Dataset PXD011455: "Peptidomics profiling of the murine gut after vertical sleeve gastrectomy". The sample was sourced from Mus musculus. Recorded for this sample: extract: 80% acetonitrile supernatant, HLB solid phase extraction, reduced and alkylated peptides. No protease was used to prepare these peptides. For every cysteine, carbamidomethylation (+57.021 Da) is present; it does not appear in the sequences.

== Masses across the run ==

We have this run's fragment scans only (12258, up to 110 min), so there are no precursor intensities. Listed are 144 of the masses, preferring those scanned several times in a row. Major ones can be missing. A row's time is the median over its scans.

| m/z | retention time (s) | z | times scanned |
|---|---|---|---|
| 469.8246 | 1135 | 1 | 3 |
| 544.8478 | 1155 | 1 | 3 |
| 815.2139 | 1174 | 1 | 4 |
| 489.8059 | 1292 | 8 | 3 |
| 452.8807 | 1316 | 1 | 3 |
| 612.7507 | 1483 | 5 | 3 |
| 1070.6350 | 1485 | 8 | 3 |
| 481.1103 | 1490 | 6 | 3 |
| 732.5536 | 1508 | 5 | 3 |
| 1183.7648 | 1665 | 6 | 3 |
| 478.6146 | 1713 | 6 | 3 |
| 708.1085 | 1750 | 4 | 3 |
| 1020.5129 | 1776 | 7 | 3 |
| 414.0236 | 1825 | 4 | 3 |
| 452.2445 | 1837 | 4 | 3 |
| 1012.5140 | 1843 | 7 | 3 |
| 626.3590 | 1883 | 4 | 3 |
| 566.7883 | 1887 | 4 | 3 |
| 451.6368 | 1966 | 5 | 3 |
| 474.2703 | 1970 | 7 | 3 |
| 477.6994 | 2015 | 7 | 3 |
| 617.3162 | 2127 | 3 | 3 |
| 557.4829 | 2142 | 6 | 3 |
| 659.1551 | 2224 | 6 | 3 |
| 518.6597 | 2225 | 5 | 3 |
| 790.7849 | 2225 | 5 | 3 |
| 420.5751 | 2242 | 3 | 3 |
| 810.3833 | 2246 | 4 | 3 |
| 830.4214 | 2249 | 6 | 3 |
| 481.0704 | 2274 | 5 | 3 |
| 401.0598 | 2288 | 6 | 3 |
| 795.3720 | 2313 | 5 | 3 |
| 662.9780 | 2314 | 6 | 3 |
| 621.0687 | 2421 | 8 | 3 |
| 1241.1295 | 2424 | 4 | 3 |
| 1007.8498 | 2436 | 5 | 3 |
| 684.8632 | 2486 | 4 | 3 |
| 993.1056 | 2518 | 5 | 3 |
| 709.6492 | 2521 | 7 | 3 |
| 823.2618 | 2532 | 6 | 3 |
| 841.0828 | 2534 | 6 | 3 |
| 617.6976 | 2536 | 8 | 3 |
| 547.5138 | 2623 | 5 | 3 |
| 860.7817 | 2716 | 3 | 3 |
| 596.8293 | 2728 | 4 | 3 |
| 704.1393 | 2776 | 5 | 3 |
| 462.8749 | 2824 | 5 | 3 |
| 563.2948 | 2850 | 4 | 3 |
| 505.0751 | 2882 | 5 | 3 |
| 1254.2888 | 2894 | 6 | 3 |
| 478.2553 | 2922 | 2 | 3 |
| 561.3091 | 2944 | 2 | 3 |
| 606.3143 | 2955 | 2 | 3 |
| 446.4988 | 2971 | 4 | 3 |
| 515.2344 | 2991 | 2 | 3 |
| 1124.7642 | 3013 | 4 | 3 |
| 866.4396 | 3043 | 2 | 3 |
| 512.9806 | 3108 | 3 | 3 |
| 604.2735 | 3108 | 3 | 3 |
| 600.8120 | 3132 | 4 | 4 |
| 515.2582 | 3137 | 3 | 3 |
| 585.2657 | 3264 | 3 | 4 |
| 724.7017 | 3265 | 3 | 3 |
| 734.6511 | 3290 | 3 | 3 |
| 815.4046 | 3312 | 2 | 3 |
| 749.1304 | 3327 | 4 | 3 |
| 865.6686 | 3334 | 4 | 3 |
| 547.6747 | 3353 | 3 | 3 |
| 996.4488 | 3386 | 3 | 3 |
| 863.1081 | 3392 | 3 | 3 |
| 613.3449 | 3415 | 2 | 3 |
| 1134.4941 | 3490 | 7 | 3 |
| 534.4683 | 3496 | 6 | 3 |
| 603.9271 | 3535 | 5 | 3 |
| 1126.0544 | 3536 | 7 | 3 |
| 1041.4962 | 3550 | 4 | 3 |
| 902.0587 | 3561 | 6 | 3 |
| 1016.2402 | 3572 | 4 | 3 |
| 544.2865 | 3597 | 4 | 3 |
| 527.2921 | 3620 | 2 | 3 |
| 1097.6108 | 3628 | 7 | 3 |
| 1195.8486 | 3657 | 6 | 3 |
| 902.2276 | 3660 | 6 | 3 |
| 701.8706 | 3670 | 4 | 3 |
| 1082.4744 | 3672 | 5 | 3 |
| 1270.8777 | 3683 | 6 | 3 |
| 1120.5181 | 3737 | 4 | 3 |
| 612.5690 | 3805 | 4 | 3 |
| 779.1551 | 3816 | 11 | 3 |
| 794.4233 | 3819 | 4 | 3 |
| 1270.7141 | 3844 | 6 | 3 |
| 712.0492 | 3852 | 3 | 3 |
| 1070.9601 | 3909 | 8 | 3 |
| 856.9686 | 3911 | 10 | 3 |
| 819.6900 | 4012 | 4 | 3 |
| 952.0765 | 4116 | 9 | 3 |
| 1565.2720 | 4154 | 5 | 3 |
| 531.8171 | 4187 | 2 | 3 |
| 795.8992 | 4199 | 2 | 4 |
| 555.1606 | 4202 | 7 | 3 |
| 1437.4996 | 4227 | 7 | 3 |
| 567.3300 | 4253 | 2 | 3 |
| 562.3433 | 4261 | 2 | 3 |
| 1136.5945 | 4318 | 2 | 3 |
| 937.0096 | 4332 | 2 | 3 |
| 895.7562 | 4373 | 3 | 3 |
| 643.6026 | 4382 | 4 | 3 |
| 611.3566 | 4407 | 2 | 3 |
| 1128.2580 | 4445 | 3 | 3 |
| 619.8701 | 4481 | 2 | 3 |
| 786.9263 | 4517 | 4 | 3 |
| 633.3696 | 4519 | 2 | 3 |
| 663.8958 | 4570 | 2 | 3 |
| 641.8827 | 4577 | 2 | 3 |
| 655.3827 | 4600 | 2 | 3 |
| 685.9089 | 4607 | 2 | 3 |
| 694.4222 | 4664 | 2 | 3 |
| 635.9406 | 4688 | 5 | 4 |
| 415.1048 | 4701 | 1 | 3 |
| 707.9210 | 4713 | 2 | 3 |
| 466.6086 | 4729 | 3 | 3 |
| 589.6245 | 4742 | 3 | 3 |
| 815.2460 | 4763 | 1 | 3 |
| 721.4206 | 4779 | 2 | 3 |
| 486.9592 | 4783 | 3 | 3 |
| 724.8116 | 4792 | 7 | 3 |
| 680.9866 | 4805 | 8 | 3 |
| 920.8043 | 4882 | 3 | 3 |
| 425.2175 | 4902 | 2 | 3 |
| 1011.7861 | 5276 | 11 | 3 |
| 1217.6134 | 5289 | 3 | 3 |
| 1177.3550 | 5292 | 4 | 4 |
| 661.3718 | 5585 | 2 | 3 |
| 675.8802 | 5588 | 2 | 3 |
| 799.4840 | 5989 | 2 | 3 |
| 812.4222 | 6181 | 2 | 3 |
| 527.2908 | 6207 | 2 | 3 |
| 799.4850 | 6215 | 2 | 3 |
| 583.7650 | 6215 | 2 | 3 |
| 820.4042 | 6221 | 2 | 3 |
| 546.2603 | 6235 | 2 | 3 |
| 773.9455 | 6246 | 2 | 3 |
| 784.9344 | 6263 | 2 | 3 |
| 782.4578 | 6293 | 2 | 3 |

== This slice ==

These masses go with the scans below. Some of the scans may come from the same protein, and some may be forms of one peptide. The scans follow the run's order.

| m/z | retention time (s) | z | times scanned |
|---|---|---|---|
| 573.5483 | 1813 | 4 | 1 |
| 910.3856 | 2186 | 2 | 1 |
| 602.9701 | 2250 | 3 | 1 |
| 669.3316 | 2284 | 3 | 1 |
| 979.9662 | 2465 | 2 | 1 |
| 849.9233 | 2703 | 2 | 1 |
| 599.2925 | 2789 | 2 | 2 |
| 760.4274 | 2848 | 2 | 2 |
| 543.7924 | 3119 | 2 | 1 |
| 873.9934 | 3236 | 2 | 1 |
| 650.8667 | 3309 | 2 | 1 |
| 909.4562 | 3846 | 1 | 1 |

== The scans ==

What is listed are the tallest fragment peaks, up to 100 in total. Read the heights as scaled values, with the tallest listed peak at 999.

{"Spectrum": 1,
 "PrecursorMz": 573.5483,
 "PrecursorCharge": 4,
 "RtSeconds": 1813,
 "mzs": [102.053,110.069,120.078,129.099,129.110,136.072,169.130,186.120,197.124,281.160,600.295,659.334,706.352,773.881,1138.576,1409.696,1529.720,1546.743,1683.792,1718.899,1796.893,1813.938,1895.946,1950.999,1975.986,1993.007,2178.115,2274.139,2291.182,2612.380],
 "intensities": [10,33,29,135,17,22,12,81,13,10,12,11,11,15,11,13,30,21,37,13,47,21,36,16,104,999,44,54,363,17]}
Assigned peaks:
  1993.007 y16
  2291.182 p
  1975.986 y16-NH3
  1796.893 y14
  2178.115 y18
  1683.792 y13
  1895.946 y15
  110.069 immonium H
  1529.720 y12-NH3
  1546.743 y12
  773.881 y12++
  1409.696 y11
  706.352 b18+++
  281.160 b3-H2O
Sequence: (+42.01)-AGKPVLHHFNARGRMECIR
Estimated probability: 0.90

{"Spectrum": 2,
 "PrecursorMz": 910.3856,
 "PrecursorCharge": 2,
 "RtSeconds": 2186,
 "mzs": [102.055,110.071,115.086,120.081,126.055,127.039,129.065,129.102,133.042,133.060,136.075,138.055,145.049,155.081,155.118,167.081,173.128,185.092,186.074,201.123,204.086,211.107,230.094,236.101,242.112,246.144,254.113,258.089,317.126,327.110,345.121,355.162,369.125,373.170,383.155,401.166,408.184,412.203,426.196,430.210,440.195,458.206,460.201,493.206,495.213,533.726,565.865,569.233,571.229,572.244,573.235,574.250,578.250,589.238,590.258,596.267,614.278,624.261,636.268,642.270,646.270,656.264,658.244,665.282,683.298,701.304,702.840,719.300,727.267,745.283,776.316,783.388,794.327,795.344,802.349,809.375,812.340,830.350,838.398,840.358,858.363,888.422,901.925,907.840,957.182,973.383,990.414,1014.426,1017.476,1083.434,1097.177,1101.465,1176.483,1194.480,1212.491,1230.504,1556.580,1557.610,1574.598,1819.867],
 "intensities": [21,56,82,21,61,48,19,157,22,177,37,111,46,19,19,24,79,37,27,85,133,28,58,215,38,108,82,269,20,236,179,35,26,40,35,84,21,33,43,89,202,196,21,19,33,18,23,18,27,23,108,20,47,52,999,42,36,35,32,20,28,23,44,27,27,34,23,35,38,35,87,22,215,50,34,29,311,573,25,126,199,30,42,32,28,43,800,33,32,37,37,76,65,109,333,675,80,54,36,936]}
Assigned peaks:
  590.258 y5
  990.414 y9
  1230.504 b13
  830.350 b9
  1212.491 b13-H2O
  812.340 b9-H2O
  258.089 int(PC)
  327.110 int(PCS-H2O)
  458.206 int(PCSI)
  345.121 int(PCS)
  133.060 y1
  246.144 y2
  573.235 y5-NH3
  201.123 int(SI)
  401.166 int(SEPS)
  173.128 int(SI-CO)
  1101.465 b12
  230.094 int(PC-CO)
  658.244 int(PSSEPC)
  426.196 b5
  973.383 y9-NH3
  596.267 b7-H2O
  373.170 int(PSST)
  242.112 b3
  185.092 int(PS)
  614.278 b7
  719.300 y6
  802.349 a9
  701.304 b8
  495.213 b6-H2O
  1014.426 b11
  683.298 b8-H2O
  167.081 int(PS-H2O)
  572.244 y5-H2O
  133.042 immonium C(cam)
  408.184 b5-H2O
  460.201 int(PSSTS)
  102.055 immonium E
  155.081 b2
  493.206 y4
Sequence: GPSPSSTSEPSSEPCSIN
Estimated probability: 0.99

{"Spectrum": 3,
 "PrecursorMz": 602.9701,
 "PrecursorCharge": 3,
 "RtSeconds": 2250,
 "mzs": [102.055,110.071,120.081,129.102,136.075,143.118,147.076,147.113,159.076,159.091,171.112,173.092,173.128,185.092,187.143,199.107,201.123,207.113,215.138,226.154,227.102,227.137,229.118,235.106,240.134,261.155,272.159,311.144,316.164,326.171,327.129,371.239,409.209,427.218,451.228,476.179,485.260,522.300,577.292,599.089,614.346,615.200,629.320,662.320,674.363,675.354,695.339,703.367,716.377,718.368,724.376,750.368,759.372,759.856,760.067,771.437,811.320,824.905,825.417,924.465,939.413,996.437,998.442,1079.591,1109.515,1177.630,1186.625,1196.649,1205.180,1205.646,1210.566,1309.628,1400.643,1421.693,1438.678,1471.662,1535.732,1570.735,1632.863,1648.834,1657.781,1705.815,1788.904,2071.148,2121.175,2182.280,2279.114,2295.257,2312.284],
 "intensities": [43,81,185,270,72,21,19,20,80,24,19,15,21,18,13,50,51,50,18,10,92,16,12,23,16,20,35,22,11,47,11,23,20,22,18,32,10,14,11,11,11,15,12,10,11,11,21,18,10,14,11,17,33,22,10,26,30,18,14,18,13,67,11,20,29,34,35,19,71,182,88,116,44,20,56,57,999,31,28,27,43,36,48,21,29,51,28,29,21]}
Assigned peaks:
  1535.732 y14
  129.102 y1-H2O
  1309.628 y12
  227.102 int(PE)
  1210.566 y11
  159.076 b2
  996.437 y9
  1438.678 y13
  201.123 int(VT)
  199.107 int(PE-CO)
  326.171 int(PEV)
  102.055 immonium E
  1705.815 y16
  272.159 b3
  759.372 y14-H2O++
  811.320 y7
  1109.515 y10
  1648.834 y15
  427.218 int(PEVT)
  759.856 y14-NH3++
  173.128 int(VT-CO)
  143.118 int(GL-CO)
  147.113 y1
  171.112 int(GL)
  215.138 int(TI)
  824.905 y15++
  173.092 y3-H2O++
  187.143 int(TI-CO)
  939.413 y8
  229.118 int(EV)
Sequence: TGLPEVTIGKCSSNTDK
Estimated probability: 0.99

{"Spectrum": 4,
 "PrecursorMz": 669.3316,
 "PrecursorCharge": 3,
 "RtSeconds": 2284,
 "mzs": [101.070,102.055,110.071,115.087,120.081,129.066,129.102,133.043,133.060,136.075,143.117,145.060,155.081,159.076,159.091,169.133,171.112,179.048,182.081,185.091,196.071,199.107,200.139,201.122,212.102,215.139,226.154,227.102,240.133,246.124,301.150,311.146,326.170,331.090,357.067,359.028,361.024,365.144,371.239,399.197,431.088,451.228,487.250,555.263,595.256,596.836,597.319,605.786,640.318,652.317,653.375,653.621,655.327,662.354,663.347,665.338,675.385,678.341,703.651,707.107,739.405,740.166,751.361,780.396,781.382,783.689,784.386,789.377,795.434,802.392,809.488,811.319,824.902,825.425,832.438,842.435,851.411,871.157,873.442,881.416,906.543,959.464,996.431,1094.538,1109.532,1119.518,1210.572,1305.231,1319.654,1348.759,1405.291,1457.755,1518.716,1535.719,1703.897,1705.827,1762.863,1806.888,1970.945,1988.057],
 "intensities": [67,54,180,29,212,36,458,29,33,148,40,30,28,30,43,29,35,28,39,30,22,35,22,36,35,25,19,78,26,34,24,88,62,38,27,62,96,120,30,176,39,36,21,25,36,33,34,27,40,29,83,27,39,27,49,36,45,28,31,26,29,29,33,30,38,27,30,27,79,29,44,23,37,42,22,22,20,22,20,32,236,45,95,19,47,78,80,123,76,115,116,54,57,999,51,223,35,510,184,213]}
Relative to scan 3, this peptide measures about 199.08 Da heavier. Recurring here: that scan's y7, y9, y10, y11, y14, y15++ and y16.
Assigned peaks:
  1535.719 y14
  1806.888 y17
  129.102 y1-H2O
  1705.827 y16
  996.431 y9
  1210.572 y11
  101.070 immonium Q
  326.170 int(PEV)
  1518.716 y14-NH3
  102.055 immonium E
  1109.532 y10
  959.464 y18-NH3++
  655.327 y12++
  824.902 y15++
  597.319 int(PEVTIG)
  133.043 immonium C(cam)
  678.341 b13++
  605.786 y11++
  555.263 y10++
  301.150 b3
  811.319 y7
Sequence: AQTGLPEVTIGKCSSNTDK
Estimated probability: 0.99

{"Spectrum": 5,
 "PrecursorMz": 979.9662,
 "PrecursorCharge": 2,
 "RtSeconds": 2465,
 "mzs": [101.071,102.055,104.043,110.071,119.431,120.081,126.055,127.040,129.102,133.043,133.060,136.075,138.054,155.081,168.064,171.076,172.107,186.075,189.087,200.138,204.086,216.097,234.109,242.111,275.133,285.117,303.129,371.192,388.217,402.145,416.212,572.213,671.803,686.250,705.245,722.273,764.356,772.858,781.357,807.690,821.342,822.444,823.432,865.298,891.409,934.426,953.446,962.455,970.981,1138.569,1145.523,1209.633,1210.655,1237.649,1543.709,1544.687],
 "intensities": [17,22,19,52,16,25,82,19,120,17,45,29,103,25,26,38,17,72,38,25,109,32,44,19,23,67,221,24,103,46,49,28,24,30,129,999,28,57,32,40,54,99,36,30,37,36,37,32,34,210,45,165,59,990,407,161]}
Assigned peaks:
  722.273 y7
  1237.649 b12
  1543.709 y15
  303.129 b3
  705.245 y7-NH3
  388.217 a4
  285.117 b3-H2O
  821.342 y8
  416.212 b4
  402.145 int(PGSC)
  133.060 y1
  234.109 y2
  171.076 b2-H2O
  189.087 b2
  216.097 y2-H2O
  764.356 b8-H2O
  155.081 int(PG)
  275.133 a3
  242.111 int(PGS)
  133.043 immonium C(cam)
Sequence: STNIPGPDRTVVPGSCSTN
Estimated probability: 0.90

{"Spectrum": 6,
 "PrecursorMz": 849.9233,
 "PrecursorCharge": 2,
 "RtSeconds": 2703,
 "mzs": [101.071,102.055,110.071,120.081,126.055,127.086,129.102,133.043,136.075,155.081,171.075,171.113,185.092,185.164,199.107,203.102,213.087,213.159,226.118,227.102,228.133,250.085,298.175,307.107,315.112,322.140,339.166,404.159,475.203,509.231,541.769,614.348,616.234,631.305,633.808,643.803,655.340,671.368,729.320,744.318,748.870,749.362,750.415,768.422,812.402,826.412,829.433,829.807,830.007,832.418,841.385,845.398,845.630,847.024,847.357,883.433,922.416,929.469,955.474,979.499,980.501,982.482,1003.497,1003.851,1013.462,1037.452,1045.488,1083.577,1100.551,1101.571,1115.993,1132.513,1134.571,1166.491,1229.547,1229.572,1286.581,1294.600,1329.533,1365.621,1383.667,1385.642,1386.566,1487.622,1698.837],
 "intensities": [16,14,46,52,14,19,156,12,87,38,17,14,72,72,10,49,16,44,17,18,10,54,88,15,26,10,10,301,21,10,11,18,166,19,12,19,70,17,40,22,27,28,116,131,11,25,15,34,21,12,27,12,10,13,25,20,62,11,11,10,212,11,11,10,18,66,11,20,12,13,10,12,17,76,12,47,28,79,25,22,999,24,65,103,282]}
Assigned peaks:
  1383.667 y14
  404.159 y4
  1698.837 p
  616.234 y6
  298.175 b3-H2O
  185.092 b2-H2O
  250.085 y2
  203.102 b2
  1229.572 y12
  729.320 y7
  155.081 int(PG)
  1286.581 y13
  748.870 y15++
  315.112 int(PGC)
  1365.621 y14-H2O
  127.086 int(PG-CO)
  643.803 y13++
  614.348 int(PSSTKI)
  213.087 int(PD)
  307.107 y3
  133.043 immonium C(cam)
  1132.513 y11
  1045.488 y10
  339.166 int(PGPS)
Sequence: TTIPGPSSTKIPDPGCA
Estimated probability: 0.99

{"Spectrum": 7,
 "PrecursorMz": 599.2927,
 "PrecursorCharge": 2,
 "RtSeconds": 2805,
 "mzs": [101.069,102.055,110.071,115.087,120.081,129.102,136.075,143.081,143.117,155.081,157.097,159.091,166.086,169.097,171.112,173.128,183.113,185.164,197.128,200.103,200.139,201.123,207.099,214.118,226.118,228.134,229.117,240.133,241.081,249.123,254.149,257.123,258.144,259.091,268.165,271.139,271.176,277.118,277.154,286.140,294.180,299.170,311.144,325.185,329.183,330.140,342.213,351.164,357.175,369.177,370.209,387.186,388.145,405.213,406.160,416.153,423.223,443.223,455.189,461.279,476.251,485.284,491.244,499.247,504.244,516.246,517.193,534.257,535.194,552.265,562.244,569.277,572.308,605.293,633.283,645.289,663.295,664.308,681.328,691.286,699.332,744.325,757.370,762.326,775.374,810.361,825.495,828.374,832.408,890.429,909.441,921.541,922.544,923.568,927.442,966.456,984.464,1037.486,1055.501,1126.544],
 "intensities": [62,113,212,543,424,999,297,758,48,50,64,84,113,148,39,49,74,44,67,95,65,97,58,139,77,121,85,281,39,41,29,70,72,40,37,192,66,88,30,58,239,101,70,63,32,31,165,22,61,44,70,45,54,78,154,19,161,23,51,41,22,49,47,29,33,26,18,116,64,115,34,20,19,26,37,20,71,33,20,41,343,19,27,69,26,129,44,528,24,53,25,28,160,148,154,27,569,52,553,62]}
Assigned peaks:
  129.102 int(GV-CO)
  143.081 b2
  984.464 y8
  1055.501 y9
  115.087 a2
  828.374 y6
  120.081 immonium F
  699.332 y5
  240.133 int(EK-H2O)
  294.180 y2
  271.139 b4
  342.213 a5
  423.223 y3
  927.442 y7
  406.160 int(EFE)
  214.118 b3
  810.361 y6-H2O
  228.134 int(AGV)
  534.257 y4-H2O
  552.265 y4
  166.086 y1
  102.055 immonium E
  299.170 int(AAGV)
  201.123 int(VE-CO)
  200.103 int(AAG)
  277.118 int(EF)
  229.117 int(VE)
  405.213 y3-H2O
  258.144 int(EK)
  370.209 b5
  157.097 int(GV)
  1126.544 y10
  357.175 int(AGVE)
  286.140 int(GVE)
  1037.486 y9-H2O
  387.186 int(EEK)
  369.177 int(EEK-H2O)
  249.123 int(EF-CO)
  259.091 int(EE)
  241.081 int(EE-H2O)
  277.154 y2-NH3
  499.247 b6
  966.456 y8-H2O
  909.441 y7-H2O
  681.328 y5-H2O
Sequence: AAAGVEFEEKF
Estimated probability: 0.99

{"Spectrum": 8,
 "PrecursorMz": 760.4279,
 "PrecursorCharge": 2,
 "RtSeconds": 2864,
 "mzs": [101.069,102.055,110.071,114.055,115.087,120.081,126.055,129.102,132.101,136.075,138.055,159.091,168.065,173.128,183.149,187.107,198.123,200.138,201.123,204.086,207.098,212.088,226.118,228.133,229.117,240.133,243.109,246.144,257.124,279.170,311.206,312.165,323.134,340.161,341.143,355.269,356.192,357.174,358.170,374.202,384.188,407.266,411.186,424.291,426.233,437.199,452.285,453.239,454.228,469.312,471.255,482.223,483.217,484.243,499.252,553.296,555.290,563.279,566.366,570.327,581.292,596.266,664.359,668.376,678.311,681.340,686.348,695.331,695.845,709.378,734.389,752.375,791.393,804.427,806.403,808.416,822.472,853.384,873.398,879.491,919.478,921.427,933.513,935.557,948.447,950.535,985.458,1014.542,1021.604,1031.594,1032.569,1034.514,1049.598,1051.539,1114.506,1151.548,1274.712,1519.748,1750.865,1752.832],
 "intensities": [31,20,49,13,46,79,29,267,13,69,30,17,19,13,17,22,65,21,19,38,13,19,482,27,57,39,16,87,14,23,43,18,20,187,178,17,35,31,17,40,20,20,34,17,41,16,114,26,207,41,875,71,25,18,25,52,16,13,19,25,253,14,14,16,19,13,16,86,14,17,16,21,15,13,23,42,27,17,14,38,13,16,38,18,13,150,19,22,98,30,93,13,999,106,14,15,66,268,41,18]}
Assigned peaks:
  1049.598 b10
  471.255 y4
  226.118 int(PQ)
  581.292 int(PPSEAV)
  454.228 y4-NH3
  340.161 int(PQN)
  950.535 b9
  452.285 b4-NH3
  1051.539 y10
  1021.604 a10
  1032.569 b10-NH3
  246.144 y2
  482.223 int(PPSEA)
  1274.712 b12
  198.123 int(PQ-CO)
  229.117 y2-NH3
  553.296 y5-NH3
  469.312 b4
  374.202 y3
  879.491 b8
  356.192 y3-H2O
  411.186 int(PPSE)
  357.174 y3-NH3
  101.069 immonium Q
  1031.594 b10-H2O
  228.133 y2-H2O
  570.327 y5
  102.055 immonium E
  566.366 b5
  484.243 int(PSEAV)
  355.269 b3
  243.109 int(QN)
  132.101 y1
  1034.514 y10-NH3
Sequence: KILNPPSEAVPQNL
Estimated probability: 0.99

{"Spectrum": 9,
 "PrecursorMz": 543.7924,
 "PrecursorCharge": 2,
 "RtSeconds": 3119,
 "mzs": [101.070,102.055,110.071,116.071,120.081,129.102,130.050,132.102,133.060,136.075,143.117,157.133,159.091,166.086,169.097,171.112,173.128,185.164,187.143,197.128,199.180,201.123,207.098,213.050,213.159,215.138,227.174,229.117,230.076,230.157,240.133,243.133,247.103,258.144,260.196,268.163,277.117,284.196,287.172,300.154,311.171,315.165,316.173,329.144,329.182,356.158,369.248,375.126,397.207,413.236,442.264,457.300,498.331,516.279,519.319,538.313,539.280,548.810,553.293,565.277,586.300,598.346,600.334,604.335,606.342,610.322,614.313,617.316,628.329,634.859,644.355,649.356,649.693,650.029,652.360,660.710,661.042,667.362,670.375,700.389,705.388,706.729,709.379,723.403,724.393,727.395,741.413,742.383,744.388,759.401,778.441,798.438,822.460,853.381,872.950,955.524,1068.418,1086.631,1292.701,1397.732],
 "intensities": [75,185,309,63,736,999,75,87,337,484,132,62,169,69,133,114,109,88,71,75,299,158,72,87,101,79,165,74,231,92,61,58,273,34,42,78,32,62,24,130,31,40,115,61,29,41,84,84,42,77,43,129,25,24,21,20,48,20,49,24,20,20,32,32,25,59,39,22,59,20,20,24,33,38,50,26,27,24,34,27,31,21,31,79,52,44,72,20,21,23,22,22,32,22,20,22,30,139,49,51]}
Assigned peaks:
  133.060 y1
  199.180 a2
  247.103 y2
  230.076 y2-NH3
  102.055 immonium E
  227.174 b2
  723.403 b8-H2O
  413.236 b4
  741.413 b8
  284.196 b3
  329.144 y3-NH3
  652.360 b7-H2O
  670.375 b7
Sequence: LLGELGSAVNN
Estimated probability: 0.98

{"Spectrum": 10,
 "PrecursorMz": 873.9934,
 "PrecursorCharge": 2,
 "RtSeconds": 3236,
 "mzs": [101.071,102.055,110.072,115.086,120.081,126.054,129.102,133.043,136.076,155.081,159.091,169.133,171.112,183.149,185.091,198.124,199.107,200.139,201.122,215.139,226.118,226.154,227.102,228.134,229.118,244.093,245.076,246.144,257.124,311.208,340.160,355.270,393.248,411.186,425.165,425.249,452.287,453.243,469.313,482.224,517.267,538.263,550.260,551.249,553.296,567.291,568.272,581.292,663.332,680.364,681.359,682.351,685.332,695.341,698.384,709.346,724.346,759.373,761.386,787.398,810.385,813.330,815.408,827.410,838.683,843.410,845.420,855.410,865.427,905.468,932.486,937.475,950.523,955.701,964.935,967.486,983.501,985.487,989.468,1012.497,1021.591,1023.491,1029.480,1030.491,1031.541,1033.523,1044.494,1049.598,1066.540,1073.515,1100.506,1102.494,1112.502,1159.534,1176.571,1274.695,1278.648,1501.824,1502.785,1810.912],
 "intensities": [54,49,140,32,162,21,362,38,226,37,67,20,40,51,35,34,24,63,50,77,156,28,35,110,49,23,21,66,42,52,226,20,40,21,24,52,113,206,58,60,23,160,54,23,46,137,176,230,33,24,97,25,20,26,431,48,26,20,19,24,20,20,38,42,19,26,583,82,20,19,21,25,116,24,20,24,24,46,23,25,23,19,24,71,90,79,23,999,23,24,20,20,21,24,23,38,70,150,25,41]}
Against scan 8, the neutral mass is about 227.13 Da heavier. Shared peaks include that scan's b3, b4, b9, b10, b12 and y2. Moved by the same mass: scan 8's y4 to 698.384 (y6 here), y10 to 1278.648 (y12 here).
Assigned peaks:
  1049.598 b10
  698.384 y6
  581.292 int(PPSEAV)
  340.160 int(PQN)
  453.243 int(PQNL)
  1501.824 b14
  567.291 int(PQNLN)
  950.523 b9
  452.287 b4-NH3
  228.134 y2-H2O
  681.359 y6-NH3
  1278.648 y12
  246.144 y2
  482.224 int(PPSEA)
  469.313 b4
  101.071 immonium Q
  102.055 immonium E
  229.118 y2-NH3
  1274.695 b12
  1066.540 y10-H2O
  411.186 int(PPSE)
  355.270 b3
Sequence: KILNPPSEAVPQNLNL
Estimated probability: 0.90

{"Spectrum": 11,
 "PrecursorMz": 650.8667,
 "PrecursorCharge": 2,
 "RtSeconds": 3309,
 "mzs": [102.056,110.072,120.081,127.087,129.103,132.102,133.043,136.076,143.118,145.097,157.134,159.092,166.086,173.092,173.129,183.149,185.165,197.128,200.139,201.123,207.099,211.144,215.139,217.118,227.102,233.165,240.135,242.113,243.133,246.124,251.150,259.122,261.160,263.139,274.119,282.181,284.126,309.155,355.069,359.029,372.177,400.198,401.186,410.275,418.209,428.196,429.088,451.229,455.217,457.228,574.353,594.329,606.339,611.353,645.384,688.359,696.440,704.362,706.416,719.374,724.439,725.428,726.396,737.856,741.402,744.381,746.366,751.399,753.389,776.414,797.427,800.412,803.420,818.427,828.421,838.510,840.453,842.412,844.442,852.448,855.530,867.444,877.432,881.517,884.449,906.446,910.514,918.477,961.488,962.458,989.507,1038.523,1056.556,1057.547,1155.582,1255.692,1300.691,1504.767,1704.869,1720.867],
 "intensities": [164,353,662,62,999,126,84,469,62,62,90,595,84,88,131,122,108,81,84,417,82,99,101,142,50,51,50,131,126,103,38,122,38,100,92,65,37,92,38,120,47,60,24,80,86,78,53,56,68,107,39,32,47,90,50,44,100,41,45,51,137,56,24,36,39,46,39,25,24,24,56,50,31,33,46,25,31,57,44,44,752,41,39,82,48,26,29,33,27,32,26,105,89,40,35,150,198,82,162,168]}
Assigned peaks:
  855.530 y8
  159.092 immonium W
  242.113 b3-H2O
  132.102 y1
  1038.523 b10-H2O
  611.353 int(PLAKNS)
  1056.556 b10
  173.092 b2
  410.275 int(PLAK)
  428.196 b4-H2O
  282.181 int(PLA)
  145.097 a2
  645.384 y6
  606.339 y11-H2O++
  574.353 y5
  838.510 y8-NH3
Sequence: ATSWPLAKNSIL
Estimated probability: 0.98

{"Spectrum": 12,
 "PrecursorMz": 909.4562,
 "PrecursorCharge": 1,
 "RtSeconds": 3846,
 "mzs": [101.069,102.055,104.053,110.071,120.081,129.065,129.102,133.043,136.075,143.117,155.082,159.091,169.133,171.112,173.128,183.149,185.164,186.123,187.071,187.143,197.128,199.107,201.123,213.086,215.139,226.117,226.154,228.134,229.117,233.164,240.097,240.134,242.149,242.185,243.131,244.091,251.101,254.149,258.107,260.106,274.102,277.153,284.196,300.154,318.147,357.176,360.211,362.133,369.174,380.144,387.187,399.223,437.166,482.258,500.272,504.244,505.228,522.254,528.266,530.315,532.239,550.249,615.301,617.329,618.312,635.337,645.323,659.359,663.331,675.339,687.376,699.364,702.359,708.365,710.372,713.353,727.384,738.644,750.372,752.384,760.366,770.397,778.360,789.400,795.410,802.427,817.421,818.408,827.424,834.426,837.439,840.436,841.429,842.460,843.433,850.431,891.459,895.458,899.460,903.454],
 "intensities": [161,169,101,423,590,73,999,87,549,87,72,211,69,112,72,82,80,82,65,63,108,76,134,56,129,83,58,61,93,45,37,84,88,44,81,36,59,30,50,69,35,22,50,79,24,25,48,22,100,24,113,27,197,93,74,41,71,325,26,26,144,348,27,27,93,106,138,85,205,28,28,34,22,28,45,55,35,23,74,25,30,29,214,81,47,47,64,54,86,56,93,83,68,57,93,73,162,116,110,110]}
Assigned peaks:
  136.075 immonium Y
  550.249 b5
  522.254 a5
  778.360 b7
  663.331 b6
  437.166 b4
  102.055 immonium E
  532.239 b5-H2O
  645.323 b6-H2O
  387.187 int(SEGI)
  635.337 a6
  229.117 y2-H2O
  659.359 y6
  300.154 int(EGI)
  251.101 b2
  284.196 int(GIL)
  360.211 y3
  274.102 int(SEG)
  399.223 int(GILD)
  530.315 y5
  380.144 b3
Sequence: YSEGILDL
Estimated probability: 0.90

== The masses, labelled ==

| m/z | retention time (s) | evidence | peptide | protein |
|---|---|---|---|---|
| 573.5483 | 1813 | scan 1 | (+42.01)-AGKPVLHHFNARGRMECIR | a variant or close relative of Gsta1 |
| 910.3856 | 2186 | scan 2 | GPSPSSTSEPSSEPCSIN | Sprr3 |
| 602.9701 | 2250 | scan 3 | TGLPEVTIGKCSSNTDK | Bpifa2 |
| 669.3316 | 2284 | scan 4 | AQTGLPEVTIGKCSSNTDK | Bpifa2 |
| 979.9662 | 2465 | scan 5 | STNIPGPDRTVVPGSCSTN | Sprr3 |
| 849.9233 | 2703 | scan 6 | TTIPGPSSTKIPDPGCA | Sprr3 |
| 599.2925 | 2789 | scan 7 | AAAGVEFEEKF | Gsta1 (or a close relative) |
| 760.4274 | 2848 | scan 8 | KILNPPSEAVPQNL | Bpifa2 |
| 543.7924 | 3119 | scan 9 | LLGELGSAVNN | Bpifa2 |
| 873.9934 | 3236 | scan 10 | KILNPPSEAVPQNLNL | Bpifa2 |
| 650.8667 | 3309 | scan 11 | ATSWPLAKNSIL | Bpifa2 |
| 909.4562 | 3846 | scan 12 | YSEGILDL | Gsta1 |

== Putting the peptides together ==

- Scans 1, 7 and 12: 3 peptides of Glutathione S-transferase A1 (Gsta1, P13745) or of its close relatives.
- Scans 2, 5 and 6: 3 peptides of Small proline-rich protein 3 (Sprr3, O09116). These scans cover residues 115-133, 140-156 and 160-177 of its 238 residues.
- Scans 3, 4, 8, 9, 10 and 11: 6 peptides of BPI fold-containing family A member 2 (Bpifa2, P07743). These scans cover residues 21-31, 33-48, 56-67 and 149-167 of its 235 residues.